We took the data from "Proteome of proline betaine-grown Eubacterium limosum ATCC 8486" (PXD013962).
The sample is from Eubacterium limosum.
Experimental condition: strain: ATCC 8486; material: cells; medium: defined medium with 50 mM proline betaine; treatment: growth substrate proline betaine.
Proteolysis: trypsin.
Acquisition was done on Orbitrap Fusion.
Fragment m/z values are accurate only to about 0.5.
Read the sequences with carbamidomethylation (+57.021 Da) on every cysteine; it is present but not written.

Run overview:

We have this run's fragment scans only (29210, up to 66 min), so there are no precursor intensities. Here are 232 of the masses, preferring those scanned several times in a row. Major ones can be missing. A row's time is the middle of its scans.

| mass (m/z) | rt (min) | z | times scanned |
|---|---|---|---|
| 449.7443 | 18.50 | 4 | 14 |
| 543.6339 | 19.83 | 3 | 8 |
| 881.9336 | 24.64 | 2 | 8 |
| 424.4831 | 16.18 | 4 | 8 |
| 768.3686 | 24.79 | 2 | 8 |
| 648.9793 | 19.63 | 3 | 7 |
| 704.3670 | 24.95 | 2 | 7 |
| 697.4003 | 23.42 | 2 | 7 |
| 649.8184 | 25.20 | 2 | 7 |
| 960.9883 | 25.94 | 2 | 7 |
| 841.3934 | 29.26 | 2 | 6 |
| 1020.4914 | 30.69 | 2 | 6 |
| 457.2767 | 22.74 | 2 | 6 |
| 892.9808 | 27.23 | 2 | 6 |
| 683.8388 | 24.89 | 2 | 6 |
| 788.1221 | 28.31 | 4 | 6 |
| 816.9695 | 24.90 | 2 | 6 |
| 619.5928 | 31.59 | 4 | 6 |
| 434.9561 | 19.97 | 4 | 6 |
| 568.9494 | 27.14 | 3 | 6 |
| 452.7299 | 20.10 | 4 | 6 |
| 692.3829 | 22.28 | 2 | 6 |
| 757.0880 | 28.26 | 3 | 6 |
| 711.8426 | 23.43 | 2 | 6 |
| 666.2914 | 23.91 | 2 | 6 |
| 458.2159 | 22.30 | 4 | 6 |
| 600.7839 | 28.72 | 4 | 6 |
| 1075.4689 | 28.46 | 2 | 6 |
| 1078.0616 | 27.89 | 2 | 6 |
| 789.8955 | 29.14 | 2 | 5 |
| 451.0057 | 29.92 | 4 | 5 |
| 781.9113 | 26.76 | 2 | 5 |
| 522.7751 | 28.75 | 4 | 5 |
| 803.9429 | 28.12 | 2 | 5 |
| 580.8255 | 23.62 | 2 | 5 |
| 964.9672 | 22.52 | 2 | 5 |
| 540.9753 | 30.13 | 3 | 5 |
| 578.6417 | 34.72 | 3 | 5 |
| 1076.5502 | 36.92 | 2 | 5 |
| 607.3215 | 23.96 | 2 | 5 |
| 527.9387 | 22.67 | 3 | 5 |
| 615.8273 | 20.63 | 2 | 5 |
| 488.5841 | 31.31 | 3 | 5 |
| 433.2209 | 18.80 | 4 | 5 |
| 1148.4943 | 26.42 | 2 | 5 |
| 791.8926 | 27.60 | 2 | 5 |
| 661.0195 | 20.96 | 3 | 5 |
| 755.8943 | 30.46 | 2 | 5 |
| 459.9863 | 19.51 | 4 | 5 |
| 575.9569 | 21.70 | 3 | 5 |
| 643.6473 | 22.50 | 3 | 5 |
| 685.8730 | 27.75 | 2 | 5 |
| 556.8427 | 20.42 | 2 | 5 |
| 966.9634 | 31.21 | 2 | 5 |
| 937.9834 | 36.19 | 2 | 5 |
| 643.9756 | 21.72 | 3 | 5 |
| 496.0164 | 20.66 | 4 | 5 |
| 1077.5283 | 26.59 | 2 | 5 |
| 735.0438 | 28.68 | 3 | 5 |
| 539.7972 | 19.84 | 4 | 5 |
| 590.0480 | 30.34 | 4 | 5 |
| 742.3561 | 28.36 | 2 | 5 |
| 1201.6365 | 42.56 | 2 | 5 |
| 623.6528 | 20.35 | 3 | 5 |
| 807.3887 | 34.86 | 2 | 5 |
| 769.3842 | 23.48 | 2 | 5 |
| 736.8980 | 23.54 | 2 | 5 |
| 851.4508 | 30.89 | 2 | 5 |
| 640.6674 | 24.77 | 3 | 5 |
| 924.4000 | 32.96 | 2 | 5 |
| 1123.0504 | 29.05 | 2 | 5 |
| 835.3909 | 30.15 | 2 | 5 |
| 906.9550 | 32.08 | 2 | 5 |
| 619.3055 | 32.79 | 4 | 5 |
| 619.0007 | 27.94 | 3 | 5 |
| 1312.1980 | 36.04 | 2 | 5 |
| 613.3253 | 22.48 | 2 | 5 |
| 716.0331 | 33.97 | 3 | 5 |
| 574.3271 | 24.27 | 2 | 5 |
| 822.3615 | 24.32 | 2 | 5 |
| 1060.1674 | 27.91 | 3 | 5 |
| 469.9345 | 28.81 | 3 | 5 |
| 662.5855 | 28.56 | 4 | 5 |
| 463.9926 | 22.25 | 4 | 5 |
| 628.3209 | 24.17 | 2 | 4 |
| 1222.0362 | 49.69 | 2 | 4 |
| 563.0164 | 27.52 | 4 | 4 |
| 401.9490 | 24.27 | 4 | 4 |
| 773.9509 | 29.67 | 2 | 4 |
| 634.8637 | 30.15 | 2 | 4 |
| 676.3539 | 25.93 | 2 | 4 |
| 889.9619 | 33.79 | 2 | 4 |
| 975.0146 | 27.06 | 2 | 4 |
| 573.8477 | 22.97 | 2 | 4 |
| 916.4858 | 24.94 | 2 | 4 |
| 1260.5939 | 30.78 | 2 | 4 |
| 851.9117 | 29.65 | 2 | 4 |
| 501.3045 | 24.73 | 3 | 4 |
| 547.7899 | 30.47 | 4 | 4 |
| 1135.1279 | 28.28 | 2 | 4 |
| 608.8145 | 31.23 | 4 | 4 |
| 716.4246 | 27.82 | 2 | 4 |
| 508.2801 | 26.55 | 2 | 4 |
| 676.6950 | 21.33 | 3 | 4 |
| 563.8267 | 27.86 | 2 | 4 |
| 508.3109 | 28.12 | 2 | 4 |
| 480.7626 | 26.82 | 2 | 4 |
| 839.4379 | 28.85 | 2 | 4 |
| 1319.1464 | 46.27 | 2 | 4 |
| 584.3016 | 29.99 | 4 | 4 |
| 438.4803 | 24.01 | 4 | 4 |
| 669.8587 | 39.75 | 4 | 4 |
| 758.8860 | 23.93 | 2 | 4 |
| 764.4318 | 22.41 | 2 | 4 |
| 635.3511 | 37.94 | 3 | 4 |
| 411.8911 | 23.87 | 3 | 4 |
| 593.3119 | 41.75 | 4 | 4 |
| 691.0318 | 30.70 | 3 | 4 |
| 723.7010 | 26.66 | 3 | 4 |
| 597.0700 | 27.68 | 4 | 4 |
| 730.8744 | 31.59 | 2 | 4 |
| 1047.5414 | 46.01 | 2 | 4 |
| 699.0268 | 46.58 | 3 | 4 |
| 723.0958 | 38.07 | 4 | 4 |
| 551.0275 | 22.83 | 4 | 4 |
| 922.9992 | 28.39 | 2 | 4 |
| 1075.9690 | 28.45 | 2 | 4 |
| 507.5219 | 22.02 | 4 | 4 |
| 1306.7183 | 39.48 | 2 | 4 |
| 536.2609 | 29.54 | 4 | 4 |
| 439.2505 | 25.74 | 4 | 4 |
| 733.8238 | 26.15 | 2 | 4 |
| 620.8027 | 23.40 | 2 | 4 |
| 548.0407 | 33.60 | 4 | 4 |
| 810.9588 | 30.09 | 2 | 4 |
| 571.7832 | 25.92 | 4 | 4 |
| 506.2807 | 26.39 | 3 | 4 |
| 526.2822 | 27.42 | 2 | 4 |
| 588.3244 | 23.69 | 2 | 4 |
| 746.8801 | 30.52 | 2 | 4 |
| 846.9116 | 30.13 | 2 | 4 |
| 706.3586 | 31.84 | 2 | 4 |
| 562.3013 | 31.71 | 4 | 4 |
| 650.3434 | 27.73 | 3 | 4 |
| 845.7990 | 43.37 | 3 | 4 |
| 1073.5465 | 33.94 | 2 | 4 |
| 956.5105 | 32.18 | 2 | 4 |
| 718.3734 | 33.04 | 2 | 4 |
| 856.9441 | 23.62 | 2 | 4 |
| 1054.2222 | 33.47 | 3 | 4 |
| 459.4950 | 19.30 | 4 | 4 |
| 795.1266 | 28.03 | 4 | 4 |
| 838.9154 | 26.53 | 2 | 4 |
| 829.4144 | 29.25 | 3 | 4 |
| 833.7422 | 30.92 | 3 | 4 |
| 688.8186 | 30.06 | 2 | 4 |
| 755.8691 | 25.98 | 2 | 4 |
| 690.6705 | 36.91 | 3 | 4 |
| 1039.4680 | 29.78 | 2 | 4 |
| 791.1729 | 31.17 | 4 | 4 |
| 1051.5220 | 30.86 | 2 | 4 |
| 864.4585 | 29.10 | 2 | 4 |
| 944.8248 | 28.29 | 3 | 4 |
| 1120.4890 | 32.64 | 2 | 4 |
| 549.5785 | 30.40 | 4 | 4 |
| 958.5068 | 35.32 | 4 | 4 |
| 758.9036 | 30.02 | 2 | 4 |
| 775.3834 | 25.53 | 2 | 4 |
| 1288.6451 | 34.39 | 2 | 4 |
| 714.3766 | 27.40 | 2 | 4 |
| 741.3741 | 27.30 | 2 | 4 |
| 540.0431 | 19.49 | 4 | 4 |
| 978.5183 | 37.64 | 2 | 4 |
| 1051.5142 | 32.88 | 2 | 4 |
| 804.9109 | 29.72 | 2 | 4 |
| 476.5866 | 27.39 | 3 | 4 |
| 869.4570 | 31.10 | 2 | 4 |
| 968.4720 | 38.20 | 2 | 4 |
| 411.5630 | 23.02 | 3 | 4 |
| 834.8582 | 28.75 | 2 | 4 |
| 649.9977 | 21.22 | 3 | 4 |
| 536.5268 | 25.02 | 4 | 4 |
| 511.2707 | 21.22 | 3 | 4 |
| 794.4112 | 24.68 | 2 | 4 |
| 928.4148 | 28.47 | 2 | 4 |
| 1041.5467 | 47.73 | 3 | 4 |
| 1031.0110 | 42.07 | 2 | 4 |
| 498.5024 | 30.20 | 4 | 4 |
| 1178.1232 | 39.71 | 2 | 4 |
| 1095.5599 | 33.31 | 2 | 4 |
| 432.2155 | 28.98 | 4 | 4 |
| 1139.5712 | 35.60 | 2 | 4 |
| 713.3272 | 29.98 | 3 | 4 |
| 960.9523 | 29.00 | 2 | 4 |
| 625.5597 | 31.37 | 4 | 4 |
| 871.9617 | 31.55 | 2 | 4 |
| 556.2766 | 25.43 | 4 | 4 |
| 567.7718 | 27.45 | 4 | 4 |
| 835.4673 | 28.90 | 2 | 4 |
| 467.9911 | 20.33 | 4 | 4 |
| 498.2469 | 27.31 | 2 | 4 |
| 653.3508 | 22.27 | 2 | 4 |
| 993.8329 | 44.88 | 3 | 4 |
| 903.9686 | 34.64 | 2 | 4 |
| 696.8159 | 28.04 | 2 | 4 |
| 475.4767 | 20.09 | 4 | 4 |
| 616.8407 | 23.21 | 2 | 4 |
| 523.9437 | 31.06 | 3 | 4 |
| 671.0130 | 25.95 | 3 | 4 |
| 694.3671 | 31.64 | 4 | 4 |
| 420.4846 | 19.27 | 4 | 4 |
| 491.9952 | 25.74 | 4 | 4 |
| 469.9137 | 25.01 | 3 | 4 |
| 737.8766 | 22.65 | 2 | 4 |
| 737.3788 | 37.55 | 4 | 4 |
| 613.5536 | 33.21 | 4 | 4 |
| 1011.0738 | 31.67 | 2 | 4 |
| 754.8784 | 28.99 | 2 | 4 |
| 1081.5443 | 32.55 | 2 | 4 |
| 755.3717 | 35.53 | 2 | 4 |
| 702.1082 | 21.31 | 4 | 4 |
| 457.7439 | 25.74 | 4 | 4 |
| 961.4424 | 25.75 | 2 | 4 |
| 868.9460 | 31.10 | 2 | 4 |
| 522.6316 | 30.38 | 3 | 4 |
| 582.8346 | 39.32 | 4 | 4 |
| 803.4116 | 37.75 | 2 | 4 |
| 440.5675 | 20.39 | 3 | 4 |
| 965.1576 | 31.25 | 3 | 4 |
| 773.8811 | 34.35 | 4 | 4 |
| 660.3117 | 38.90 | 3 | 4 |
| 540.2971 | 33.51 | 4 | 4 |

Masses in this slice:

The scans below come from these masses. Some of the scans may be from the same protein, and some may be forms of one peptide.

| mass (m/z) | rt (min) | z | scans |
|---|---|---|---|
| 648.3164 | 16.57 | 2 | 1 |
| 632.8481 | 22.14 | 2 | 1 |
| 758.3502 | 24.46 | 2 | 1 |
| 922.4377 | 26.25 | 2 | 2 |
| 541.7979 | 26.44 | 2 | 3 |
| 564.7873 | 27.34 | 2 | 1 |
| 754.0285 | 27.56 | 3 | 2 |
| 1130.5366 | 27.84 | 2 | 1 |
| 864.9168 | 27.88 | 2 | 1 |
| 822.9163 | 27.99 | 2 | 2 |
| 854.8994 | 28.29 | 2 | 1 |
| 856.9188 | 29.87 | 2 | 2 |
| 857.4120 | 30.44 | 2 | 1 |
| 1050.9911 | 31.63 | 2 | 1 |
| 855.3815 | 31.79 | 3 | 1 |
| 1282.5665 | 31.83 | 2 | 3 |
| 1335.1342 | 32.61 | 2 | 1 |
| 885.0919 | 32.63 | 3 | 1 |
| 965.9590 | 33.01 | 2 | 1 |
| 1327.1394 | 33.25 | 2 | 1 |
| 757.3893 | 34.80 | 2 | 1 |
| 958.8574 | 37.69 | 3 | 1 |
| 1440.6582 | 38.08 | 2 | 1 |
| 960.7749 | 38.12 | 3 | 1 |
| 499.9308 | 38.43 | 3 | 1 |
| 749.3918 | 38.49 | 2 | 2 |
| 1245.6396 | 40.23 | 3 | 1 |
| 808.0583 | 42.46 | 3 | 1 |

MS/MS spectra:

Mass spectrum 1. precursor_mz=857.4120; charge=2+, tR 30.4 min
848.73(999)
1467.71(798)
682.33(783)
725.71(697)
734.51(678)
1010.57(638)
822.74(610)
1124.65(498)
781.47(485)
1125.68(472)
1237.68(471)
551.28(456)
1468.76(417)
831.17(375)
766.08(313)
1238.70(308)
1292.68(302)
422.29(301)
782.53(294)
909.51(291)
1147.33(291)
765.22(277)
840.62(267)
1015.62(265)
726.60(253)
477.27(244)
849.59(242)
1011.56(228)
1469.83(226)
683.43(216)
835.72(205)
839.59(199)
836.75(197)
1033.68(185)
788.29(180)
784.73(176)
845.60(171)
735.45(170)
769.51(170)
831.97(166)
Peptide candidates: {"FVN(deam)DLNTQVMEFQK": "85%", "FVNDLN(deam)TQVMEFQK": "10%"}
From: Solute-binding protein family 5 domain-containing protein (B2M23_08295, A0AAC9QU12)
Peak assignments for the leading candidate: 422.29 [y3]; 477.27 [b4]; 551.28 [y4]; 682.33 [y5]; 683.43 [y5 isotope]; 734.51 [y12++]; 781.47 [y6]; 782.53 [y6 isotope]; 848.73 [precursor-H2O++]; 909.51 [y7]; 1010.57 [y8]; 1011.56 [y8 isotope]; 1015.62 [b9-NH3]; 1124.65 [y9]; 1237.68 [y10]; 1238.70 [y10 isotope]; 1292.68 [b11]; 1467.71 [y12]; 1468.76 [y12 isotope]

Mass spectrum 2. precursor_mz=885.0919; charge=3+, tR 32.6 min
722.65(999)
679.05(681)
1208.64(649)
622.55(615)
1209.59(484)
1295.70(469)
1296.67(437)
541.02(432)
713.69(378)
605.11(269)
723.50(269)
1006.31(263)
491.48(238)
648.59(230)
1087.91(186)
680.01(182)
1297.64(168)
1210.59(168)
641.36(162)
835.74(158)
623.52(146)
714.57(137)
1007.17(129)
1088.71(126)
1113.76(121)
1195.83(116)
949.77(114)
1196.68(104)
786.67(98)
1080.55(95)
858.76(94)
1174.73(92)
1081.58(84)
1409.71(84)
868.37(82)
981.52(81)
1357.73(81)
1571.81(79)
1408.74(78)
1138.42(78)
Peptide candidates: {"MHSFNPVGLVYLSPNNEIYTDSR": "90%"}
From: Solute-binding protein family 5 domain-containing protein (B2M23_08295, A0AAC9QU12)
Peak assignments: 605.11 [y10++]; 641.36 [y5]; 648.59 [y11++]; 786.67 [y13++]; 835.74 [y14++ or y22-H2O+++]; 1208.64 [y10]; 1209.59 [y10 isotope]; 1295.70 [y11]; 1296.67 [y11 isotope]; 1408.74 [y12]; 1409.71 [y12 isotope]; 1571.81 [y13]

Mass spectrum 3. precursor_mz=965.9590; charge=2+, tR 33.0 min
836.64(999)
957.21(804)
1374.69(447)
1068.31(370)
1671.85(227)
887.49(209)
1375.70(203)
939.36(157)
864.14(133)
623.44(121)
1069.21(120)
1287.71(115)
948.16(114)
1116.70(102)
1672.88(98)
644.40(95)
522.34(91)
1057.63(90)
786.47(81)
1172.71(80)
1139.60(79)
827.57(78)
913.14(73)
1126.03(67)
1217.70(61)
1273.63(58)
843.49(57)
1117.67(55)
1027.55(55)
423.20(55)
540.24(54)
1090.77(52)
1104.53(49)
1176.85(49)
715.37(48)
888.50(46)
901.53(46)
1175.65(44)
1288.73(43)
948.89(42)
Peptide candidates: {"QMPTVSDDGLTYSFELK": "99%"}
From: Solute-binding protein family 5 domain-containing protein (B2M23_08295, A0AAC9QU12)
Peak assignments: 540.24 [b5-NH3]; 623.44 [y5]; 644.40 [b6]; 786.47 [y6]; 827.57 [y15-H2O++]; 836.64 [y15++]; 887.49 [y7]; 888.50 [y7 isotope]; 957.21 [precursor-H2O++]; 1027.55 [b10-NH3]; 1057.63 [y9]; 1172.71 [y10]; 1287.71 [y11]; 1288.73 [y11 isotope]; 1374.69 [y12]; 1375.70 [y12 isotope]; 1671.85 [y15]; 1672.88 [y15 isotope]

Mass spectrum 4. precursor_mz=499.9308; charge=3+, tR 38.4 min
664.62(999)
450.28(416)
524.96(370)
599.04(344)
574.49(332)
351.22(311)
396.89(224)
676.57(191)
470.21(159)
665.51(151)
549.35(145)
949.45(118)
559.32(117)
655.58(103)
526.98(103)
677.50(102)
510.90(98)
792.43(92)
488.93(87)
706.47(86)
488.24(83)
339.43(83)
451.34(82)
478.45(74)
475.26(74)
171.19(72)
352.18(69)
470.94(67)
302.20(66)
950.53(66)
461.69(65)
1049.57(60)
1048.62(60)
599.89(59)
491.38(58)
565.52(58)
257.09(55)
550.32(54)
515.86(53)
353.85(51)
Peptide candidates: {"GLMGSLFDQVVGFK": "99%"}
From: Solute-binding protein family 5 domain-containing protein (B2M23_08295, A0AAC9QU12)
Peak assignments: 171.19 [b2]; 302.20 [b3]; 339.43 [y6++]; 351.22 [y3]; 352.18 [y3 isotope]; 353.85 [b7++]; 396.89 [y7++]; 450.28 [y4]; 451.34 [y4 isotope]; 470.21 [y8++]; 475.26 [b9++]; 515.86 [b10-H2O++]; 524.96 [b10++]; 526.98 [y9++]; 549.35 [y5]; 550.32 [y5 isotope]; 559.32 [b6]; 565.52 [b11-H2O++]; 574.49 [b11++]; 599.04 [y11++]; 655.58 [y12-H2O++]; 664.62 [y12++]; 676.57 [b13++]; 706.47 [b7]; 792.43 [y7]; 949.45 [b9]; 950.53 [b9 isotope]; 1048.62 [b10]

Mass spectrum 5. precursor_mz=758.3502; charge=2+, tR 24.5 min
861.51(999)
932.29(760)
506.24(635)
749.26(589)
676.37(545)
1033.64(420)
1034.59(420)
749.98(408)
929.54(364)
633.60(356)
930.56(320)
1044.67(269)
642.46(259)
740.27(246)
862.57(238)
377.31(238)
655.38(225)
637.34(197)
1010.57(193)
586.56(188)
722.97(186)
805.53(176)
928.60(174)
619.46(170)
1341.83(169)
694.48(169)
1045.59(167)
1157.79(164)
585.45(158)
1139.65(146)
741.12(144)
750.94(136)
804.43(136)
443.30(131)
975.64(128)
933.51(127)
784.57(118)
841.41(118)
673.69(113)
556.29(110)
Peptide candidates: {"MTSYTAGQGIEMAR": "99%"}
From: Solute-binding protein family 5 domain-containing protein (B2M23_08295, A0AAC9QU12)
Peak assignments: 377.31 [y3]; 506.24 [y4]; 556.29 [a5]; 619.46 [y5]; 637.34 [b6-H2O]; 642.46 [y12++]; 655.38 [b6]; 676.37 [y6]; 694.48 [b7-H2O]; 749.26 [precursor-H2O++]; 804.43 [y7]; 861.51 [y8]; 862.57 [y8 isotope]; 1010.57 [b10]; 1033.64 [y10]; 1139.65 [b11]

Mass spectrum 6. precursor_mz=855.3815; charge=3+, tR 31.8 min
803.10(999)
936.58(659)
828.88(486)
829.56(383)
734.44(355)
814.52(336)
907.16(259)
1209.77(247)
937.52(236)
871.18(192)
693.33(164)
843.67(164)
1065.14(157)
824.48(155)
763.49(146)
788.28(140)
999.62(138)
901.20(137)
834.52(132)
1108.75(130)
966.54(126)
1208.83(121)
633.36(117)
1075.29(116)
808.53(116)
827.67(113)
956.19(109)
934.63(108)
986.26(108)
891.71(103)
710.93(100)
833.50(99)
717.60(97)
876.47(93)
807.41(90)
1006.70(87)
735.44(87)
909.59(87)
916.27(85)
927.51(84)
Peptide candidates: {"GNCDFVMLDTGQYETVTSNDAVK": "90%"}
From: Solute-binding protein family 5 domain-containing protein (B2M23_08295, A0AAC9QU12)
Peak assignments: 633.36 [y6]; 693.33 [b6]; 734.44 [y7]; 735.44 [y7 isotope]; 814.52 [y15++]; 824.48 [b7]; 833.50 [y8]; 871.18 [y16++]; 934.63 [y9]; 936.58 [y17++]; 966.54 [b17++]; 986.26 [y18++]; 1209.77 [b22++]

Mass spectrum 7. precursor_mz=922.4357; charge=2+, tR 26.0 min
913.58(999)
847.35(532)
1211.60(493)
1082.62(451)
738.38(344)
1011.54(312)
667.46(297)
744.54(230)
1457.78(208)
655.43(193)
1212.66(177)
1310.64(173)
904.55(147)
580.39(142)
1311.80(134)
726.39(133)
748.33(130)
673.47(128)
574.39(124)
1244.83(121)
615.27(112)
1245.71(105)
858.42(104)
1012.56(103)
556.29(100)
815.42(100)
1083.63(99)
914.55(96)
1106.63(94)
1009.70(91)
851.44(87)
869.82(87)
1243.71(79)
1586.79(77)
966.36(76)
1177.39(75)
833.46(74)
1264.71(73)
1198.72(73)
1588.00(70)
Peptide candidates: {"EKEFVEACIASGGSGFR": "99%"}
From: ABC transporter permease (B2M23_13685, A0AAC9QVS8)
Peak assignments: 580.39 [y6]; 615.27 [b5-H2O]; 667.46 [y7]; 738.38 [y8]; 744.54 [b6-H2O]; 815.42 [b7-H2O]; 851.44 [y9]; 913.58 [precursor-H2O++]; 1011.54 [y10]; 1012.56 [y10 isotope]; 1082.62 [y11]; 1083.63 [y11 isotope]; 1106.63 [b9]; 1211.60 [y12]; 1212.66 [y12 isotope]; 1264.71 [b11]; 1310.64 [y13]; 1311.80 [y13 isotope]; 1457.78 [y14]; 1586.79 [y15]

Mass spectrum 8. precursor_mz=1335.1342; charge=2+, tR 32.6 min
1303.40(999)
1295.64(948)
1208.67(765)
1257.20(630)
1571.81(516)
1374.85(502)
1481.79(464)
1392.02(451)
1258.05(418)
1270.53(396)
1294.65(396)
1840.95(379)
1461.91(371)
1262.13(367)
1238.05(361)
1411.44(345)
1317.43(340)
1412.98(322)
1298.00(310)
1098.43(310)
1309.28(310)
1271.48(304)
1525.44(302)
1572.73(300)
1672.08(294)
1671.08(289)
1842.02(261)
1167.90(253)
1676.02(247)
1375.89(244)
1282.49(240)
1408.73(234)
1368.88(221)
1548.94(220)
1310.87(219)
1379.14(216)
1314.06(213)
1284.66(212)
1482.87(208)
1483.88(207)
Compared with scan 2, the neutral mass is about 16.00 Da heavier. Recurring here: scan 2's y10, y11, y12 and y13.
Peptide candidates: {"M(ox)HSFNPVGLVYLSPNNEIYTDSR": "90%"}
From: Solute-binding protein family 5 domain-containing protein (B2M23_08295, A0AAC9QU12)
Peak assignments: 1208.67 [y10]; 1295.64 [y11]; 1374.85 [b12]; 1375.89 [b12 isotope]; 1408.73 [y12]; 1461.91 [b13]; 1571.81 [y13]; 1572.73 [y13 isotope]; 1840.95 [y16]; 1842.02 [y16 isotope]

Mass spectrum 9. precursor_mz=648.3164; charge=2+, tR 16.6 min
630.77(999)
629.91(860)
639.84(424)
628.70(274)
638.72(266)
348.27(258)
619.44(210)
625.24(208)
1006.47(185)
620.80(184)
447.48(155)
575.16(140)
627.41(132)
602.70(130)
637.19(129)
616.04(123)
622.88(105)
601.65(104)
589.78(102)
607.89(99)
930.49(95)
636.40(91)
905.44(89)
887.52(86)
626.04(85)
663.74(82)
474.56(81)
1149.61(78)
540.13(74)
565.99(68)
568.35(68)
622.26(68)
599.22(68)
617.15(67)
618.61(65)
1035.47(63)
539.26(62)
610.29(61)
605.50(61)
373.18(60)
Peptide candidates: {"MSATTTQQVSNK": "99%"}
From: Solute-binding protein family 5 domain-containing protein (B2M23_08295, A0AAC9QU12)
Peak assignments: 348.27 [y3]; 373.18 [b4-H2O]; 447.48 [y4]; 539.26 [y10++]; 575.16 [y5 or b6-H2O]; 887.52 [y8-H2O]; 905.44 [y8]; 930.49 [b9-H2O]; 1006.47 [y9]; 1035.47 [b10]; 1149.61 [b11]

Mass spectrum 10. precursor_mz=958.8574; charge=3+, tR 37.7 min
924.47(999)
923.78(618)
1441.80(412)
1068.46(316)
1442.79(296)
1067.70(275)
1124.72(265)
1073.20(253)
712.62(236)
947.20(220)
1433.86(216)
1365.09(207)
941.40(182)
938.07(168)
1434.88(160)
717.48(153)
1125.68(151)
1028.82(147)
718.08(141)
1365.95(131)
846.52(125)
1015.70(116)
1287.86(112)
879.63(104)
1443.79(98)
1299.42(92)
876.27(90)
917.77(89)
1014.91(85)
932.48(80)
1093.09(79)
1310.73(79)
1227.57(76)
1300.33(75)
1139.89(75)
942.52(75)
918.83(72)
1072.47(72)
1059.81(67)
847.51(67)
Peptide candidates: {"QLLAEAGYPNGITIPIVGSTNYQTLIK": "60%"}
From: Solute-binding protein family 5 domain-containing protein (B2M23_08295, A0AAC9QU12), if the peptide is right
Peak assignments: 712.62 [b14-H2O++]; 717.48 [y13++]; 846.52 [b8]; 847.51 [b8 isotope]; 876.27 [b17++]; 879.63 [y7]; 1067.70 [y9]; 1124.72 [y10]; 1125.68 [y10 isotope]; 1299.42 [b25-H2O++]; 1310.73 [b13-H2O]; 1365.09 [b26++ or y26-H2O++]; 1433.86 [y13]; 1434.88 [y13 isotope]; 1441.80 [b14]; 1442.79 [b14 isotope]

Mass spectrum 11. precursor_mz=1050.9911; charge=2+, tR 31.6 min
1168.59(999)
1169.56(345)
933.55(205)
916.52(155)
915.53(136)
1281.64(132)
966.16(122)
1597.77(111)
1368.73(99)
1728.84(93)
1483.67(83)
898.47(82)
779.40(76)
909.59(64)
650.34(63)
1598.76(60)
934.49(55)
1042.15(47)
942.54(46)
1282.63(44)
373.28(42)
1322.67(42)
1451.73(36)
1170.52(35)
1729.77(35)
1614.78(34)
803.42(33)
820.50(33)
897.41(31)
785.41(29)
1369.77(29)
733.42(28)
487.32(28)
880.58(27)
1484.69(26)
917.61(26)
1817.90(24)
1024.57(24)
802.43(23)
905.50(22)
Peptide candidates: {"GLLGYNDSLPEYEYNPEK": "99%"}
From: Solute-binding protein family 5 domain-containing protein (B2M23_08295, A0AAC9QU12)
Peak assignments: 373.28 [y3]; 487.32 [y4]; 650.34 [y5]; 733.42 [b7]; 779.40 [y6]; 802.43 [b8-H2O]; 803.42 [b8-NH3]; 820.50 [b8]; 905.50 [a9]; 909.59 [y15++]; 915.53 [b9-H2O]; 916.52 [b9-NH3]; 917.61 [b9-NH3 isotope]; 933.55 [b9]; 934.49 [b9 isotope]; 942.54 [y7]; 966.16 [y16++]; 1042.15 [precursor-H2O++]; 1168.59 [y9]; 1169.56 [y9 isotope]; 1281.64 [y10]; 1282.63 [y10 isotope]; 1322.67 [b12]; 1368.73 [y11]; 1369.77 [y11 isotope]; 1451.73 [b13]; 1483.67 [y12]; 1484.69 [y12 isotope]; 1597.77 [y13]; 1598.76 [y13 isotope]; 1614.78 [b14]; 1728.84 [b15]; 1729.77 [b15 isotope]; 1817.90 [y15]

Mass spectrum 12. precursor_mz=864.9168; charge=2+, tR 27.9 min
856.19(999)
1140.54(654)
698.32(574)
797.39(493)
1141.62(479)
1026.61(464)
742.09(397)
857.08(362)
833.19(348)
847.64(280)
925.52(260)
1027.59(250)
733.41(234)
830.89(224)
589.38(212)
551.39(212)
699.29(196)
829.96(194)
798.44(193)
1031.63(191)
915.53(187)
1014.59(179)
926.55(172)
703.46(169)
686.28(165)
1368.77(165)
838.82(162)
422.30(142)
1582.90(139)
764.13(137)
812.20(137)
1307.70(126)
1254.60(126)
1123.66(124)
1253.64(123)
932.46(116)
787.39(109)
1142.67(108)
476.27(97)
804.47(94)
Relative to scan 1, the neutral mass is about 15.01 Da heavier. The peaks in common include scan 1's y3 and y4. Moved by the same mass, divided by the ion's charge: that scan's b11 to 1307.70, y12++ to 742.09.
Peptide candidates: {"FVNDLNTQVM(ox)EFQK": "99%"}
From: Solute-binding protein family 5 domain-containing protein (B2M23_08295, A0AAC9QU12)
Peak assignments: 422.30 [y3]; 476.27 [b4]; 551.39 [y4]; 589.38 [b5]; 686.28 [b6-NH3]; 698.32 [y5]; 699.29 [y5 isotope]; 703.46 [b6]; 742.09 [y12++]; 787.39 [b7-NH3]; 797.39 [y6]; 798.44 [y6 isotope]; 804.47 [b7]; 856.19 [precursor-H2O++]; 915.53 [b8-NH3]; 925.52 [y7]; 926.55 [y7 isotope]; 932.46 [b8]; 1014.59 [b9-NH3]; 1026.61 [y8]; 1027.59 [y8 isotope]; 1031.63 [b9]; 1123.66 [y9-NH3]; 1140.54 [y9]; 1141.62 [y9 isotope]; 1253.64 [y10]; 1307.70 [b11]; 1368.77 [y11]; 1582.90 [b13]

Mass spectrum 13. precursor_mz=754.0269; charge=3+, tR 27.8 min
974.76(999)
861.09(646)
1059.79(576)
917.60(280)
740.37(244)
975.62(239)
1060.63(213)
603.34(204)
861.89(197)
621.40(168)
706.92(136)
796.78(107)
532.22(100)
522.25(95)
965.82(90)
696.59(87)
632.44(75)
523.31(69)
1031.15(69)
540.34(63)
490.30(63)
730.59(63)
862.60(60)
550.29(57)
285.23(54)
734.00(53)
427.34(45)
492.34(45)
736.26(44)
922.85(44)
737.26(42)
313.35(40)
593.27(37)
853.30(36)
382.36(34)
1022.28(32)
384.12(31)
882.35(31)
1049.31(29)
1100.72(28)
Peptide candidates: {"AAGINIELSQVDHAGYNDMNK": "99%"}
From: Solute-binding protein family 5 domain-containing protein (B2M23_08295, A0AAC9QU12)
Peak assignments: 285.23 [a4]; 313.35 [b4]; 427.34 [b5]; 522.25 [b6-H2O]; 540.34 [b6]; 603.34 [y5-H2O]; 621.40 [y5]; 632.44 [y11++]; 696.59 [y12++]; 706.92 [y19+++]; 796.78 [y14++]; 861.09 [y15++]; 917.60 [y16++]; 965.82 [y17-H2O++ or y17-NH3++]; 974.76 [y17++]; 1031.15 [y18++]; 1049.31 [y9]; 1059.79 [y19++]

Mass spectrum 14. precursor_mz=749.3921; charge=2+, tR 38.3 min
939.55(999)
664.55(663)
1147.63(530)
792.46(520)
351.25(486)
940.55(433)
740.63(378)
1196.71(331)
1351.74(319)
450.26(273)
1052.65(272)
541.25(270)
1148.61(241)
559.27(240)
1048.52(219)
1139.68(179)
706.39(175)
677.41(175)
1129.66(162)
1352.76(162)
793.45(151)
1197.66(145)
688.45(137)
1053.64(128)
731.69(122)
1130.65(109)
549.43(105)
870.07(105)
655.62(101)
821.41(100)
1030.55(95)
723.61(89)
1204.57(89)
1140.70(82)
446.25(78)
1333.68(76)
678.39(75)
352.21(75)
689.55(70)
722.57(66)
The same neutral mass as scan 4, in a different charge state and at about the same time. The peaks in common include that scan's b6, b7, b10, y3, y4, y5, y7 and y12++.
Peptide candidates: {"GLMGSLFDQVVGFK": "99%"}
From: Solute-binding protein family 5 domain-containing protein (B2M23_08295, A0AAC9QU12)
Peak assignments: 351.25 [y3]; 352.21 [y3 isotope]; 446.25 [b5]; 450.26 [y4]; 541.25 [b6-H2O]; 549.43 [y5]; 559.27 [b6]; 655.62 [y12-H2O++]; 664.55 [y12++]; 677.41 [y6]; 688.45 [b7-H2O]; 689.55 [b7-H2O isotope]; 706.39 [b7]; 740.63 [precursor-H2O++]; 792.46 [y7]; 793.45 [y7 isotope]; 821.41 [b8]; 939.55 [y8]; 940.55 [y8 isotope]; 1030.55 [b10-H2O]; 1048.52 [b10]; 1052.65 [y9]; 1053.64 [y9 isotope]; 1129.66 [b11-H2O]; 1139.68 [y10]; 1140.70 [y10 isotope]; 1147.63 [b11]; 1148.61 [b11 isotope]; 1196.71 [y11]; 1197.66 [y11 isotope]; 1204.57 [b12]; 1333.68 [b13-H2O]; 1351.74 [b13]; 1352.76 [b13 isotope]

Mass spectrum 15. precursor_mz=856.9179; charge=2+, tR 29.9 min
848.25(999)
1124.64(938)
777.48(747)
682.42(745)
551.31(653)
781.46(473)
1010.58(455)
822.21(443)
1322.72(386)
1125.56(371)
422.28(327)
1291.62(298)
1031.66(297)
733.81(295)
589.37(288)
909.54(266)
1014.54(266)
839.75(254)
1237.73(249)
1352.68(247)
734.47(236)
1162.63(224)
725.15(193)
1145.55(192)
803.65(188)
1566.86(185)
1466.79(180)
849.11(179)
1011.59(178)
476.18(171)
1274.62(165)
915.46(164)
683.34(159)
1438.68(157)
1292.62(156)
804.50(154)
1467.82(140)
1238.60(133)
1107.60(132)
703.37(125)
Relative to scan 1, the neutral mass is about 0.99 Da lighter. Recurring here: that scan's y3, y4, y5, y6, y7, y8, y9 and y10.
Peptide candidates: {"FVNDLNTQVMEFQK": "99%"}
From: Solute-binding protein family 5 domain-containing protein (B2M23_08295, A0AAC9QU12)
Peak assignments: 422.28 [y3]; 476.18 [b4]; 551.31 [y4]; 589.37 [b5]; 682.42 [y5]; 683.34 [y5 isotope]; 703.37 [b6]; 725.15 [y12-H2O++]; 781.46 [y6]; 804.50 [b7]; 848.25 [precursor-H2O++]; 909.54 [y7]; 915.46 [b8-NH3]; 1010.58 [y8]; 1011.59 [y8 isotope]; 1014.54 [b9-NH3]; 1031.66 [b9]; 1107.60 [y9-NH3]; 1124.64 [y9]; 1125.56 [y9 isotope]; 1145.55 [b10-NH3]; 1162.63 [b10]; 1237.73 [y10]; 1238.60 [y10 isotope]; 1274.62 [b11-NH3]; 1291.62 [b11]; 1292.62 [b11 isotope]; 1352.68 [y11]; 1438.68 [b12]; 1466.79 [y12]; 1467.82 [y12 isotope]; 1566.86 [b13]

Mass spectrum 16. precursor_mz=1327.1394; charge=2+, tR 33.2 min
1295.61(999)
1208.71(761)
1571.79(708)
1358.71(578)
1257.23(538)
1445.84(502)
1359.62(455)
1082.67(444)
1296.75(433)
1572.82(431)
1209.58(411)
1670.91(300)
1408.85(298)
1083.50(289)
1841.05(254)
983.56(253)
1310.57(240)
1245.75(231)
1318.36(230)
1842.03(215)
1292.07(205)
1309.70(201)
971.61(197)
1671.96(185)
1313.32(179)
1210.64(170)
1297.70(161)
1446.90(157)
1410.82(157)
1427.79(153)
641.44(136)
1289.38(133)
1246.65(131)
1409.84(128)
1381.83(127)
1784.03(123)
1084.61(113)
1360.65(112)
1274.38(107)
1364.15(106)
Same neutral mass as scan 2, in a different charge state. Shared peaks include that scan's y5, y10, y11, y12 and y13.
Peptide candidates: {"MHSFNPVGLVYLSPNNEIYTDSR": "90%"}
From: Solute-binding protein family 5 domain-containing protein (B2M23_08295, A0AAC9QU12)
Peak assignments: 641.44 [y5]; 983.56 [b9]; 1082.67 [b10]; 1083.50 [b10 isotope]; 1208.71 [y10]; 1209.58 [y10 isotope]; 1245.75 [b11]; 1246.65 [b11 isotope]; 1295.61 [y11]; 1296.75 [y11 isotope]; 1318.36 [precursor-H2O++]; 1358.71 [b12]; 1359.62 [b12 isotope]; 1408.85 [y12]; 1409.84 [y12 isotope]; 1427.79 [b13-H2O]; 1445.84 [b13]; 1446.90 [b13 isotope]; 1571.79 [y13]; 1572.82 [y13 isotope]; 1670.91 [y14]; 1671.96 [y14 isotope]; 1784.03 [y15]; 1841.05 [y16]; 1842.03 [y16 isotope]

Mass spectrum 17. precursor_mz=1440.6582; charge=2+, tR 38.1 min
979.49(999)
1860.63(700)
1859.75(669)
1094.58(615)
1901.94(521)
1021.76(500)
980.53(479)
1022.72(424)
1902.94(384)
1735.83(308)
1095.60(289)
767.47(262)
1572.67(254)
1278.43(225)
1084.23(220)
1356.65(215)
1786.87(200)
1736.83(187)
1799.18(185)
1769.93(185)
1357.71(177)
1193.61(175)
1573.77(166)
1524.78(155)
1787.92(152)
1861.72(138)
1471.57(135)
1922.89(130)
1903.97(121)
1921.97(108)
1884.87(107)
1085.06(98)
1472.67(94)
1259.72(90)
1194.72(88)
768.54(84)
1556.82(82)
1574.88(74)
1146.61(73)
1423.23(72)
Peptide candidates: {"SGSLNLSVSNWYTDYVDPDGMIYQR": "90%"}
From: Solute-binding protein family 5 domain-containing protein (B2M23_08295, A0AAC9QU12)
Peak assignments: 767.47 [y6]; 768.54 [y6 isotope]; 979.49 [y8]; 980.53 [y8 isotope]; 1094.58 [y9]; 1095.60 [y9 isotope]; 1193.61 [y10]; 1194.72 [y10 isotope]; 1259.72 [y21-H2O++]; 1356.65 [y11]; 1357.71 [y11 isotope]; 1471.57 [y12]; 1472.67 [y12 isotope]; 1524.78 [b14]; 1572.67 [y13]; 1573.77 [y13 isotope]; 1735.83 [y14]; 1736.83 [y14 isotope]; 1769.93 [b16-NH3]; 1786.87 [b16]; 1787.92 [b16 isotope]; 1884.87 [b17-NH3]; 1901.94 [b17]; 1902.94 [b17 isotope]; 1921.97 [y15]; 1922.89 [y15 isotope]

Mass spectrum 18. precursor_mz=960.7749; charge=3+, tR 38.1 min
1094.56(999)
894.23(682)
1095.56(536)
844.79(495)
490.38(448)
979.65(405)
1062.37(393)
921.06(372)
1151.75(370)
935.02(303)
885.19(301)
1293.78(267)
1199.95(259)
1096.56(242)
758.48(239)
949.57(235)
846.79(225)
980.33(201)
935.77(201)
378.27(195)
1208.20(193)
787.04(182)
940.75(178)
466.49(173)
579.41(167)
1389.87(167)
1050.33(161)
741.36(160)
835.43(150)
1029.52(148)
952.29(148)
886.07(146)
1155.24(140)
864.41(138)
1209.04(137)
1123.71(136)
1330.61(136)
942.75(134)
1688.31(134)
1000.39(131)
Peptide candidates: {"SGSLNLSVSNWYTDYVDPDGMIYQR": "90%"}
From: Solute-binding protein family 5 domain-containing protein (B2M23_08295, A0AAC9QU12)
Peak assignments: 466.49 [y3]; 490.38 [y8++]; 579.41 [y4]; 741.36 [b8-NH3]; 758.48 [b8]; 787.04 [y13++]; 835.43 [b15-H2O++]; 844.79 [b15++]; 864.41 [y7-H2O]; 885.19 [b16-H2O++]; 894.23 [b16++]; 942.75 [b17-H2O++ or b10-NH3]; 979.65 [y8]; 1000.39 [b18++]; 1062.37 [y17++]; 1094.56 [y9]; 1095.56 [y9 isotope]; 1151.75 [b21++]; 1155.24 [y19++]; 1208.20 [b22++]

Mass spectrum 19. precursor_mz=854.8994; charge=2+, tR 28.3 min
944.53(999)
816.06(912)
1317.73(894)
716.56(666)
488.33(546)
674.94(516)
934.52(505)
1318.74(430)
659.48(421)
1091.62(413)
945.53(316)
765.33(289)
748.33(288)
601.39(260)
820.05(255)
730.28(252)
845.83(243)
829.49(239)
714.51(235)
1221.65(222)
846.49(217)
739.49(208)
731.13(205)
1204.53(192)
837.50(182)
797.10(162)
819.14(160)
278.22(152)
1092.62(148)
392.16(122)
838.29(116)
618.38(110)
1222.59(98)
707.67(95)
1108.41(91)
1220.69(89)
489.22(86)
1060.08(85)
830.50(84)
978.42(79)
Peptide candidates: {"YNNPEFN(deam)DLINQAR": "98%"}
From: Solute-binding protein family 5 domain-containing protein (B2M23_08295, A0AAC9QU12)
Peak assignments: 278.22 [b2]; 392.16 [b3]; 488.33 [y4]; 489.22 [b4]; 601.39 [y5]; 618.38 [b5]; 659.48 [y11++]; 714.51 [y6]; 716.56 [y12++]; 748.33 [b6-NH3]; 765.33 [b6]; 829.49 [y7]; 830.50 [y7 isotope]; 845.83 [precursor-H2O++]; 944.53 [y8]; 945.53 [y8 isotope]; 978.42 [b8-NH3]; 1091.62 [y9]; 1092.62 [y9 isotope]; 1108.41 [b9]; 1204.53 [b10-NH3]; 1220.69 [y10]; 1221.65 [b10]; 1222.59 [b10 isotope]; 1317.73 [y11]; 1318.74 [y11 isotope]

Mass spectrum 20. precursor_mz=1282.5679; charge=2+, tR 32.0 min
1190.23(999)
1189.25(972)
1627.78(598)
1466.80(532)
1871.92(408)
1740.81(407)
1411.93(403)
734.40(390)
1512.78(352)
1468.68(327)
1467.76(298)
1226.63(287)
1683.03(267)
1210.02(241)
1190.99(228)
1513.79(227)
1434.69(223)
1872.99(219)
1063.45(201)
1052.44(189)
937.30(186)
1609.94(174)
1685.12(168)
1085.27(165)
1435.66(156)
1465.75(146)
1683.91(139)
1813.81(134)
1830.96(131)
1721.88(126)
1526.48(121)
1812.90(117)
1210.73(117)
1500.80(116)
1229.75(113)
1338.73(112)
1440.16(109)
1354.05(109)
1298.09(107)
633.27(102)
Peptide candidates: {"GNCDFVMLDTGQYETVTSNDAVK": "90%"}
From: Solute-binding protein family 5 domain-containing protein (B2M23_08295, A0AAC9QU12)
Peak assignments: 633.27 [y6]; 734.40 [y7]; 937.30 [b8]; 1052.44 [b9]; 1063.45 [y10]; 1226.63 [y11]; 1411.93 [y13]; 1512.78 [y14]; 1513.79 [y14 isotope]; 1627.78 [y15]; 1740.81 [y16]; 1871.92 [y17]; 1872.99 [y17 isotope]

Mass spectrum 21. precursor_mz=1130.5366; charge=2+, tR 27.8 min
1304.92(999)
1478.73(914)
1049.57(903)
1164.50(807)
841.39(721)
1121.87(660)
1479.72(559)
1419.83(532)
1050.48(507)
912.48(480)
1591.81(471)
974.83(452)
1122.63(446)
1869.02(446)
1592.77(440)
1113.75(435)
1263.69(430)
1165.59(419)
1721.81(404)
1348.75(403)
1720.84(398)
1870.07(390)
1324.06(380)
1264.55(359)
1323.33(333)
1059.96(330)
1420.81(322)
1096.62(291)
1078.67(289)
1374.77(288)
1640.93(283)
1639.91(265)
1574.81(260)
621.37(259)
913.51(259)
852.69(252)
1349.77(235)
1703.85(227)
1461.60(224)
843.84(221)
Same neutral mass as scan 13, at another charge and at about the same time. Recurring here: that scan's y5, y9 and y17++.
Peptide candidates: {"AAGINIELSQVDHAGYNDMNK": "99%"}
From: Solute-binding protein family 5 domain-containing protein (B2M23_08295, A0AAC9QU12)
Peak assignments: 621.37 [y5]; 841.39 [y7]; 912.48 [y8]; 913.51 [y8 isotope]; 974.83 [y17++]; 1049.57 [y9]; 1050.48 [y9 isotope]; 1078.67 [b11-H2O]; 1096.62 [b11]; 1121.87 [precursor-H2O++]; 1164.50 [y10]; 1165.59 [y10 isotope]; 1263.69 [y11]; 1264.55 [y11 isotope]; 1348.75 [b13]; 1349.77 [b13 isotope]; 1419.83 [b14]; 1420.81 [b14 isotope]; 1461.60 [y13-NH3]; 1478.73 [y13]; 1479.72 [y13 isotope]; 1574.81 [y14-NH3]; 1591.81 [y14]; 1592.77 [y14 isotope]; 1639.91 [b16]; 1640.93 [b16 isotope]; 1703.85 [y15-NH3]; 1720.84 [y15]; 1721.81 [y15 isotope]; 1869.02 [b18]; 1870.07 [b18 isotope]

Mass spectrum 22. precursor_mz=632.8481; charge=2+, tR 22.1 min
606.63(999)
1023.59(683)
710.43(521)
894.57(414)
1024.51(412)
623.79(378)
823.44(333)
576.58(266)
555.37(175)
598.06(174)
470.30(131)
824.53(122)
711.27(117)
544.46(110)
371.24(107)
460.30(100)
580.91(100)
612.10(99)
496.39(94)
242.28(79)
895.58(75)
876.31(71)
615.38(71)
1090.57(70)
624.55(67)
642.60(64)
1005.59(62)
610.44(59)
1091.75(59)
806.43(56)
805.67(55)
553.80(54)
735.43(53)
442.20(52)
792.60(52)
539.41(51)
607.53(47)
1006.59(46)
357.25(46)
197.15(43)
Peptide candidates: {"IKEALSYAVDR": "99%"}
From: Solute-binding protein family 5 domain-containing protein (B2M23_08295, A0AAC9QU12)
Peak assignments: 242.28 [b2]; 371.24 [b3]; 460.30 [y4]; 555.37 [b5]; 576.58 [y10++]; 623.79 [precursor-H2O++]; 642.60 [b6]; 710.43 [y6]; 711.27 [y6 isotope]; 806.43 [y7-NH3]; 823.44 [y7]; 824.53 [y7 isotope]; 894.57 [y8]; 895.58 [y8 isotope]; 1005.59 [y9-H2O]; 1023.59 [y9]; 1024.51 [y9 isotope]; 1090.57 [b10]; 1091.75 [b10 isotope]

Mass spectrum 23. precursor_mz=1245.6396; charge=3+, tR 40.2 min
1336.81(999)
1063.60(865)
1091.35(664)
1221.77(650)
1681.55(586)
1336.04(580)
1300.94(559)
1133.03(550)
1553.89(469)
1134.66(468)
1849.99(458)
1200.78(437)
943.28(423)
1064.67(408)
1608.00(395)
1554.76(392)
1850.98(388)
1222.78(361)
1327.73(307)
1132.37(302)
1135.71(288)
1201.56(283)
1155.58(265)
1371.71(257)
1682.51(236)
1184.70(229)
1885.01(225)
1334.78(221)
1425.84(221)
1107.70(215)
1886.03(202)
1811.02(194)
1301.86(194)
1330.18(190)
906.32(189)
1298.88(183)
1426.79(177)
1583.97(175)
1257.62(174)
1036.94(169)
Peptide candidates: {"IKDDTHFDIVLQQ(deam)PYAPFEAALSAPYAVIFPEK": "40%", "IKDDTHFDIVLQQPYAPFEAALSAPYAVIFPEK as its M+1 isotope": "25%", "IKDDTHFDIVLQ(deam)QPYAPFEAALSAPYAVIFPEK": "20%"}
From: Solute-binding protein family 5 domain-containing protein (B2M23_08295, A0AAC9QU12), if the peptide is right
Peak assignments for the leading candidate: 943.28 [b16++]; 1063.60 [y9]; 1064.67 [y9 isotope]; 1091.35 [y20++]; 1134.66 [y10]; 1135.71 [y10 isotope]; 1155.58 [y21++]; 1184.70 [b10]; 1221.77 [y11]; 1222.78 [y11 isotope]; 1257.62 [b22++]; 1300.94 [b23++]; 1327.73 [b24-H2O++]; 1334.78 [y12]; 1336.81 [b24++]; 1425.84 [b12]; 1426.79 [b12 isotope]; 1849.99 [y17]; 1850.98 [y17 isotope]

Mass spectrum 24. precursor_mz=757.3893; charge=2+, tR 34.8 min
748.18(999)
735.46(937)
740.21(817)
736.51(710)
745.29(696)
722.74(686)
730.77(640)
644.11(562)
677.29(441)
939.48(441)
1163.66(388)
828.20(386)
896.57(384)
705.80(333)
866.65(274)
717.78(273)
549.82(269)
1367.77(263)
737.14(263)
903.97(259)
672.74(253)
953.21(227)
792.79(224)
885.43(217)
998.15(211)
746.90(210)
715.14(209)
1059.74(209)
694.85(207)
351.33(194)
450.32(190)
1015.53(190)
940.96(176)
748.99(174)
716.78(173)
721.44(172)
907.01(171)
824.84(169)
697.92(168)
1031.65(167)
Compared with scan 4, this peptide measures about 15.99 Da heavier. The peaks in common include that scan's y3 and y4. Moved by the same mass, divided by the ion's charge: scan 4's y12++ to 672.74.
Peptide candidates: {"GLM(ox)GSLFDQVVGFK": "99%"}
From: Solute-binding protein family 5 domain-containing protein (B2M23_08295, A0AAC9QU12)
Peak assignments: 351.33 [y3]; 450.32 [y4]; 672.74 [y12++]; 677.29 [y6]; 748.18 [precursor-H2O++]; 939.48 [y8]; 1163.66 [b11]; 1367.77 [b13]

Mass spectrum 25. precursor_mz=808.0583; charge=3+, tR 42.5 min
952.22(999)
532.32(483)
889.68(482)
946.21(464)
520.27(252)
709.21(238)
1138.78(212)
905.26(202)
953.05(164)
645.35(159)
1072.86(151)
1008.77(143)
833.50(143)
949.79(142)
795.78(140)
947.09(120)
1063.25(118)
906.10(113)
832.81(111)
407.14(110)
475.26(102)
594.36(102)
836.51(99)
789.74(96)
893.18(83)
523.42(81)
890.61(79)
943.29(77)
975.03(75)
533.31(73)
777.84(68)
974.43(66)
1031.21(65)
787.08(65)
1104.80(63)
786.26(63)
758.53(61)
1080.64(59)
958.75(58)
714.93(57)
Peptide candidates: {"DYGAIPLYNDTMFYLLGDNVK": "90%"}
From: Solute-binding protein family 5 domain-containing protein (B2M23_08295, A0AAC9QU12)
Peak assignments: 407.14 [b4]; 475.26 [y4]; 520.27 [b5]; 532.32 [y5]; 533.31 [y5 isotope]; 645.35 [y6]; 758.53 [y7]; 832.81 [b14++]; 889.68 [b15++]; 946.21 [b16++]; 952.22 [y16++]; 974.43 [b17++]; 1008.77 [y17++]; 1072.86 [y19++]; 1138.78 [b20++]

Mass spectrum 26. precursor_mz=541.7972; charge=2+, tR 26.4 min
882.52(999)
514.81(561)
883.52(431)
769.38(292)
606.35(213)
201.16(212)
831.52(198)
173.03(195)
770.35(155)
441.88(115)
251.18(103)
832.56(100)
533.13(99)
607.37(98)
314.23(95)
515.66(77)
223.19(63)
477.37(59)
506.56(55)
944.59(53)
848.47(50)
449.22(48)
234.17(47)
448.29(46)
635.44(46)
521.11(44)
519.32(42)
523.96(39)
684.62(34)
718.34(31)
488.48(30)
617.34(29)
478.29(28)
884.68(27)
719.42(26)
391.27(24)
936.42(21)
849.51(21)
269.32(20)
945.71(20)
Peptide candidates: {"TVLYGTGPFK": "99%"}
From: Solute-binding protein family 5 domain-containing protein (B2M23_08295, A0AAC9QU12)
Peak assignments: 173.03 [a2]; 201.16 [b2]; 314.23 [b3]; 391.27 [y3]; 441.88 [y8++]; 448.29 [y4]; 449.22 [a4]; 477.37 [b4]; 533.13 [precursor-H2O++]; 606.35 [y6]; 607.37 [y6 isotope]; 617.34 [b6-H2O]; 635.44 [b6]; 769.38 [y7]; 770.35 [y7 isotope]; 882.52 [y8]; 883.52 [y8 isotope]; 936.42 [b9]

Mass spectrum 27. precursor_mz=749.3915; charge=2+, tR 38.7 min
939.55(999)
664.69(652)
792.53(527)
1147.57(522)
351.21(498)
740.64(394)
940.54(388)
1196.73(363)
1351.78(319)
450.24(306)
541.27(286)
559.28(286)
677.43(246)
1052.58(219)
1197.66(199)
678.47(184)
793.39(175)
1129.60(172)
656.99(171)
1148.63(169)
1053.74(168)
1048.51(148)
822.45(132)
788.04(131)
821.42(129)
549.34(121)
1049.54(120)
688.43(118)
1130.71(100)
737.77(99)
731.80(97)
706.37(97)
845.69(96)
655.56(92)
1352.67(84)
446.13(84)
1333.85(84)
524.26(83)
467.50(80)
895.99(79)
Same precursor as scan 14 and at about the same time. The peaks in common include scan 14's y4, y5, y6, y7, y8, y9, y11 and y12++.
Peptide candidates: {"GLMGSLFDQVVGFK": "99%"}
From: Solute-binding protein family 5 domain-containing protein (B2M23_08295, A0AAC9QU12)
Peak assignments: 351.21 [y3]; 446.13 [b5]; 450.24 [y4]; 541.27 [b6-H2O]; 549.34 [y5]; 559.28 [b6]; 655.56 [y12-H2O++]; 664.69 [y12++]; 677.43 [y6]; 688.43 [b7-H2O]; 706.37 [b7]; 740.64 [precursor-H2O++]; 792.53 [y7]; 793.39 [y7 isotope]; 821.42 [b8]; 939.55 [y8]; 940.54 [y8 isotope]; 1048.51 [b10]; 1049.54 [b10 isotope]; 1052.58 [y9]; 1053.74 [y9 isotope]; 1129.60 [b11-H2O]; 1130.71 [b11-H2O isotope]; 1147.57 [b11]; 1148.63 [b11 isotope]; 1196.73 [y11]; 1197.66 [y11 isotope]; 1351.78 [b13]; 1352.67 [b13 isotope]

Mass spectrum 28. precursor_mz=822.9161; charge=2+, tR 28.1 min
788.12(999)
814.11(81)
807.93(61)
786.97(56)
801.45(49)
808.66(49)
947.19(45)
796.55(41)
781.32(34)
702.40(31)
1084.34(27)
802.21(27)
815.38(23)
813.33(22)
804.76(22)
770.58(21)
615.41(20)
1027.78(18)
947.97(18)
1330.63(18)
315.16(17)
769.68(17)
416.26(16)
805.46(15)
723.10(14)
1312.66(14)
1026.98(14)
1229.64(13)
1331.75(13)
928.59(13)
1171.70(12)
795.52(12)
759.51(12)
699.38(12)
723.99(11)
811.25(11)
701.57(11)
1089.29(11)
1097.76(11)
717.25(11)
Peptide candidates: {"EALCNELLSGAATPAK": "90%"}
From: Solute-binding protein family 5 domain-containing protein (B2M23_08295, A0AAC9QU12)
Peak assignments: 315.16 [y3]; 416.26 [y4]; 702.40 [y8]; 813.33 [b7-NH3]; 814.11 [precursor-H2O++]; 815.38 [y9]; 1229.64 [b12]; 1312.66 [b13-H2O]; 1330.63 [b13]

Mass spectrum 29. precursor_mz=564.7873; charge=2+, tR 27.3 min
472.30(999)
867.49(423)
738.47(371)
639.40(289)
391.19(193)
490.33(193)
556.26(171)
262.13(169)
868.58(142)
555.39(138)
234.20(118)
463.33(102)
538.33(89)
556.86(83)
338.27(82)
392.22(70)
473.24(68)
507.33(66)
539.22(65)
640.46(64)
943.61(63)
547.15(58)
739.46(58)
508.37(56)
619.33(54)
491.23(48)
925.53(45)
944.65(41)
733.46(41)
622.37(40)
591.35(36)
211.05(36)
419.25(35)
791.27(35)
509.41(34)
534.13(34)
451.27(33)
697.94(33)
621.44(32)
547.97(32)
Peptide candidates: {"NFEVTSIYR": "99%"}
From: Solute-binding protein family 5 domain-containing protein (B2M23_08295, A0AAC9QU12)
Peak assignments: 234.20 [a2]; 262.13 [b2]; 338.27 [y2]; 391.19 [b3]; 392.22 [b3 isotope]; 451.27 [y3]; 472.30 [b4-H2O]; 490.33 [b4]; 491.23 [b4 isotope]; 538.33 [y4]; 591.35 [b5]; 621.44 [y5-H2O]; 622.37 [y5-NH3]; 639.40 [y5]; 640.46 [y5 isotope]; 738.47 [y6]; 739.46 [y6 isotope]; 867.49 [y7]; 868.58 [y7 isotope]

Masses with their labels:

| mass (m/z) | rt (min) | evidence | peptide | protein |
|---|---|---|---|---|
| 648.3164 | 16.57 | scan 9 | MSATTTQQVSNK | Solute-binding protein family 5 domain-containing protein (A0AAC9QU12) |
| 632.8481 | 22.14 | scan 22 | IKEALSYAVDR | Solute-binding protein family 5 domain-containing protein (A0AAC9QU12) |
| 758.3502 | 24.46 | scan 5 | MTSYTAGQGIEMAR | Solute-binding protein family 5 domain-containing protein (A0AAC9QU12) |
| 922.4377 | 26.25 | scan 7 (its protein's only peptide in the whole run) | EKEFVEACIASGGSGFR | ABC transporter permease (A0AAC9QVS8) (rests on one peptide) |
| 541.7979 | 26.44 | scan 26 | TVLYGTGPFK | Solute-binding protein family 5 domain-containing protein (A0AAC9QU12) |
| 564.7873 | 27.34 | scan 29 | NFEVTSIYR | Solute-binding protein family 5 domain-containing protein (A0AAC9QU12) |
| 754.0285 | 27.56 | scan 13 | AAGINIELSQVDHAGYNDMNK | Solute-binding protein family 5 domain-containing protein (A0AAC9QU12) |
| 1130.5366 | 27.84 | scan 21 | AAGINIELSQVDHAGYNDMNK | Solute-binding protein family 5 domain-containing protein (A0AAC9QU12) |
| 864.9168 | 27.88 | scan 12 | FVNDLNTQVM(ox)EFQK | Solute-binding protein family 5 domain-containing protein (A0AAC9QU12) |
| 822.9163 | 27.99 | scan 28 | EALCNELLSGAATPAK | Solute-binding protein family 5 domain-containing protein (A0AAC9QU12) |
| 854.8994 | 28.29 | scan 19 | YNNPEFN(deam)DLINQAR | Solute-binding protein family 5 domain-containing protein (A0AAC9QU12) |
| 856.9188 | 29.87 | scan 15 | FVNDLNTQVMEFQK | Solute-binding protein family 5 domain-containing protein (A0AAC9QU12) |
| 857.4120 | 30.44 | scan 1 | FVN(deam)DLNTQVMEFQK (site uncertain) | Solute-binding protein family 5 domain-containing protein (A0AAC9QU12) |
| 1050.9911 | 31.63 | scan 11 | GLLGYNDSLPEYEYNPEK | Solute-binding protein family 5 domain-containing protein (A0AAC9QU12) |
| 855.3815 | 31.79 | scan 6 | GNCDFVMLDTGQYETVTSNDAVK | Solute-binding protein family 5 domain-containing protein (A0AAC9QU12) |
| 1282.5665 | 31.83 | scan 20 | GNCDFVMLDTGQYETVTSNDAVK | Solute-binding protein family 5 domain-containing protein (A0AAC9QU12) |
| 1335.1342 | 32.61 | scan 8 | M(ox)HSFNPVGLVYLSPNNEIYTDSR | Solute-binding protein family 5 domain-containing protein (A0AAC9QU12) |
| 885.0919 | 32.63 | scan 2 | MHSFNPVGLVYLSPNNEIYTDSR | Solute-binding protein family 5 domain-containing protein (A0AAC9QU12) |
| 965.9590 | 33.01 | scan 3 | QMPTVSDDGLTYSFELK | Solute-binding protein family 5 domain-containing protein (A0AAC9QU12) |
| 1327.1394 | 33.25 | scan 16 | MHSFNPVGLVYLSPNNEIYTDSR | Solute-binding protein family 5 domain-containing protein (A0AAC9QU12) |
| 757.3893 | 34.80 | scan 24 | GLM(ox)GSLFDQVVGFK | Solute-binding protein family 5 domain-containing protein (A0AAC9QU12) |
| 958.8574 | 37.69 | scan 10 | QLLAEAGYPNGITIPIVGSTNYQTLIK (uncertain) | Solute-binding protein family 5 domain-containing protein (A0AAC9QU12), if the peptide is right |
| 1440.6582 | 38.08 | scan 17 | SGSLNLSVSNWYTDYVDPDGMIYQR | Solute-binding protein family 5 domain-containing protein (A0AAC9QU12) |
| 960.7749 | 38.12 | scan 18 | SGSLNLSVSNWYTDYVDPDGMIYQR | Solute-binding protein family 5 domain-containing protein (A0AAC9QU12) |
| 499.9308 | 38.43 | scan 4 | GLMGSLFDQVVGFK | Solute-binding protein family 5 domain-containing protein (A0AAC9QU12) |
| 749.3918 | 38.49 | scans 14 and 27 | GLMGSLFDQVVGFK | Solute-binding protein family 5 domain-containing protein (A0AAC9QU12) |
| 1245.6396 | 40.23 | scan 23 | IKDDTHFDIVLQQ(deam)PYAPFEAALSAPYAVIFPEK (only a guess) | Solute-binding protein family 5 domain-containing protein (A0AAC9QU12), if the peptide is right |
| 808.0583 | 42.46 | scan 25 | DYGAIPLYNDTMFYLLGDNVK | Solute-binding protein family 5 domain-containing protein (A0AAC9QU12) |

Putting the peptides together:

- Scans 1, 2, 3, 4, 5, 6, 8, 9, 11, 12, 13, 14, 15, 16, 17, 18, 19, 20, 21, 22, 24, 25, 26, 27, 28 and 29: 16 peptides of Solute-binding protein family 5 domain-containing protein (B2M23_08295, A0AAC9QU12). These scans cover residues 85-101, 128-141, 200-223, 241-277, 280-329, 335-352, 392-463 and 486-515 of its 524 residues. Scans 10 and 23 may belong here too.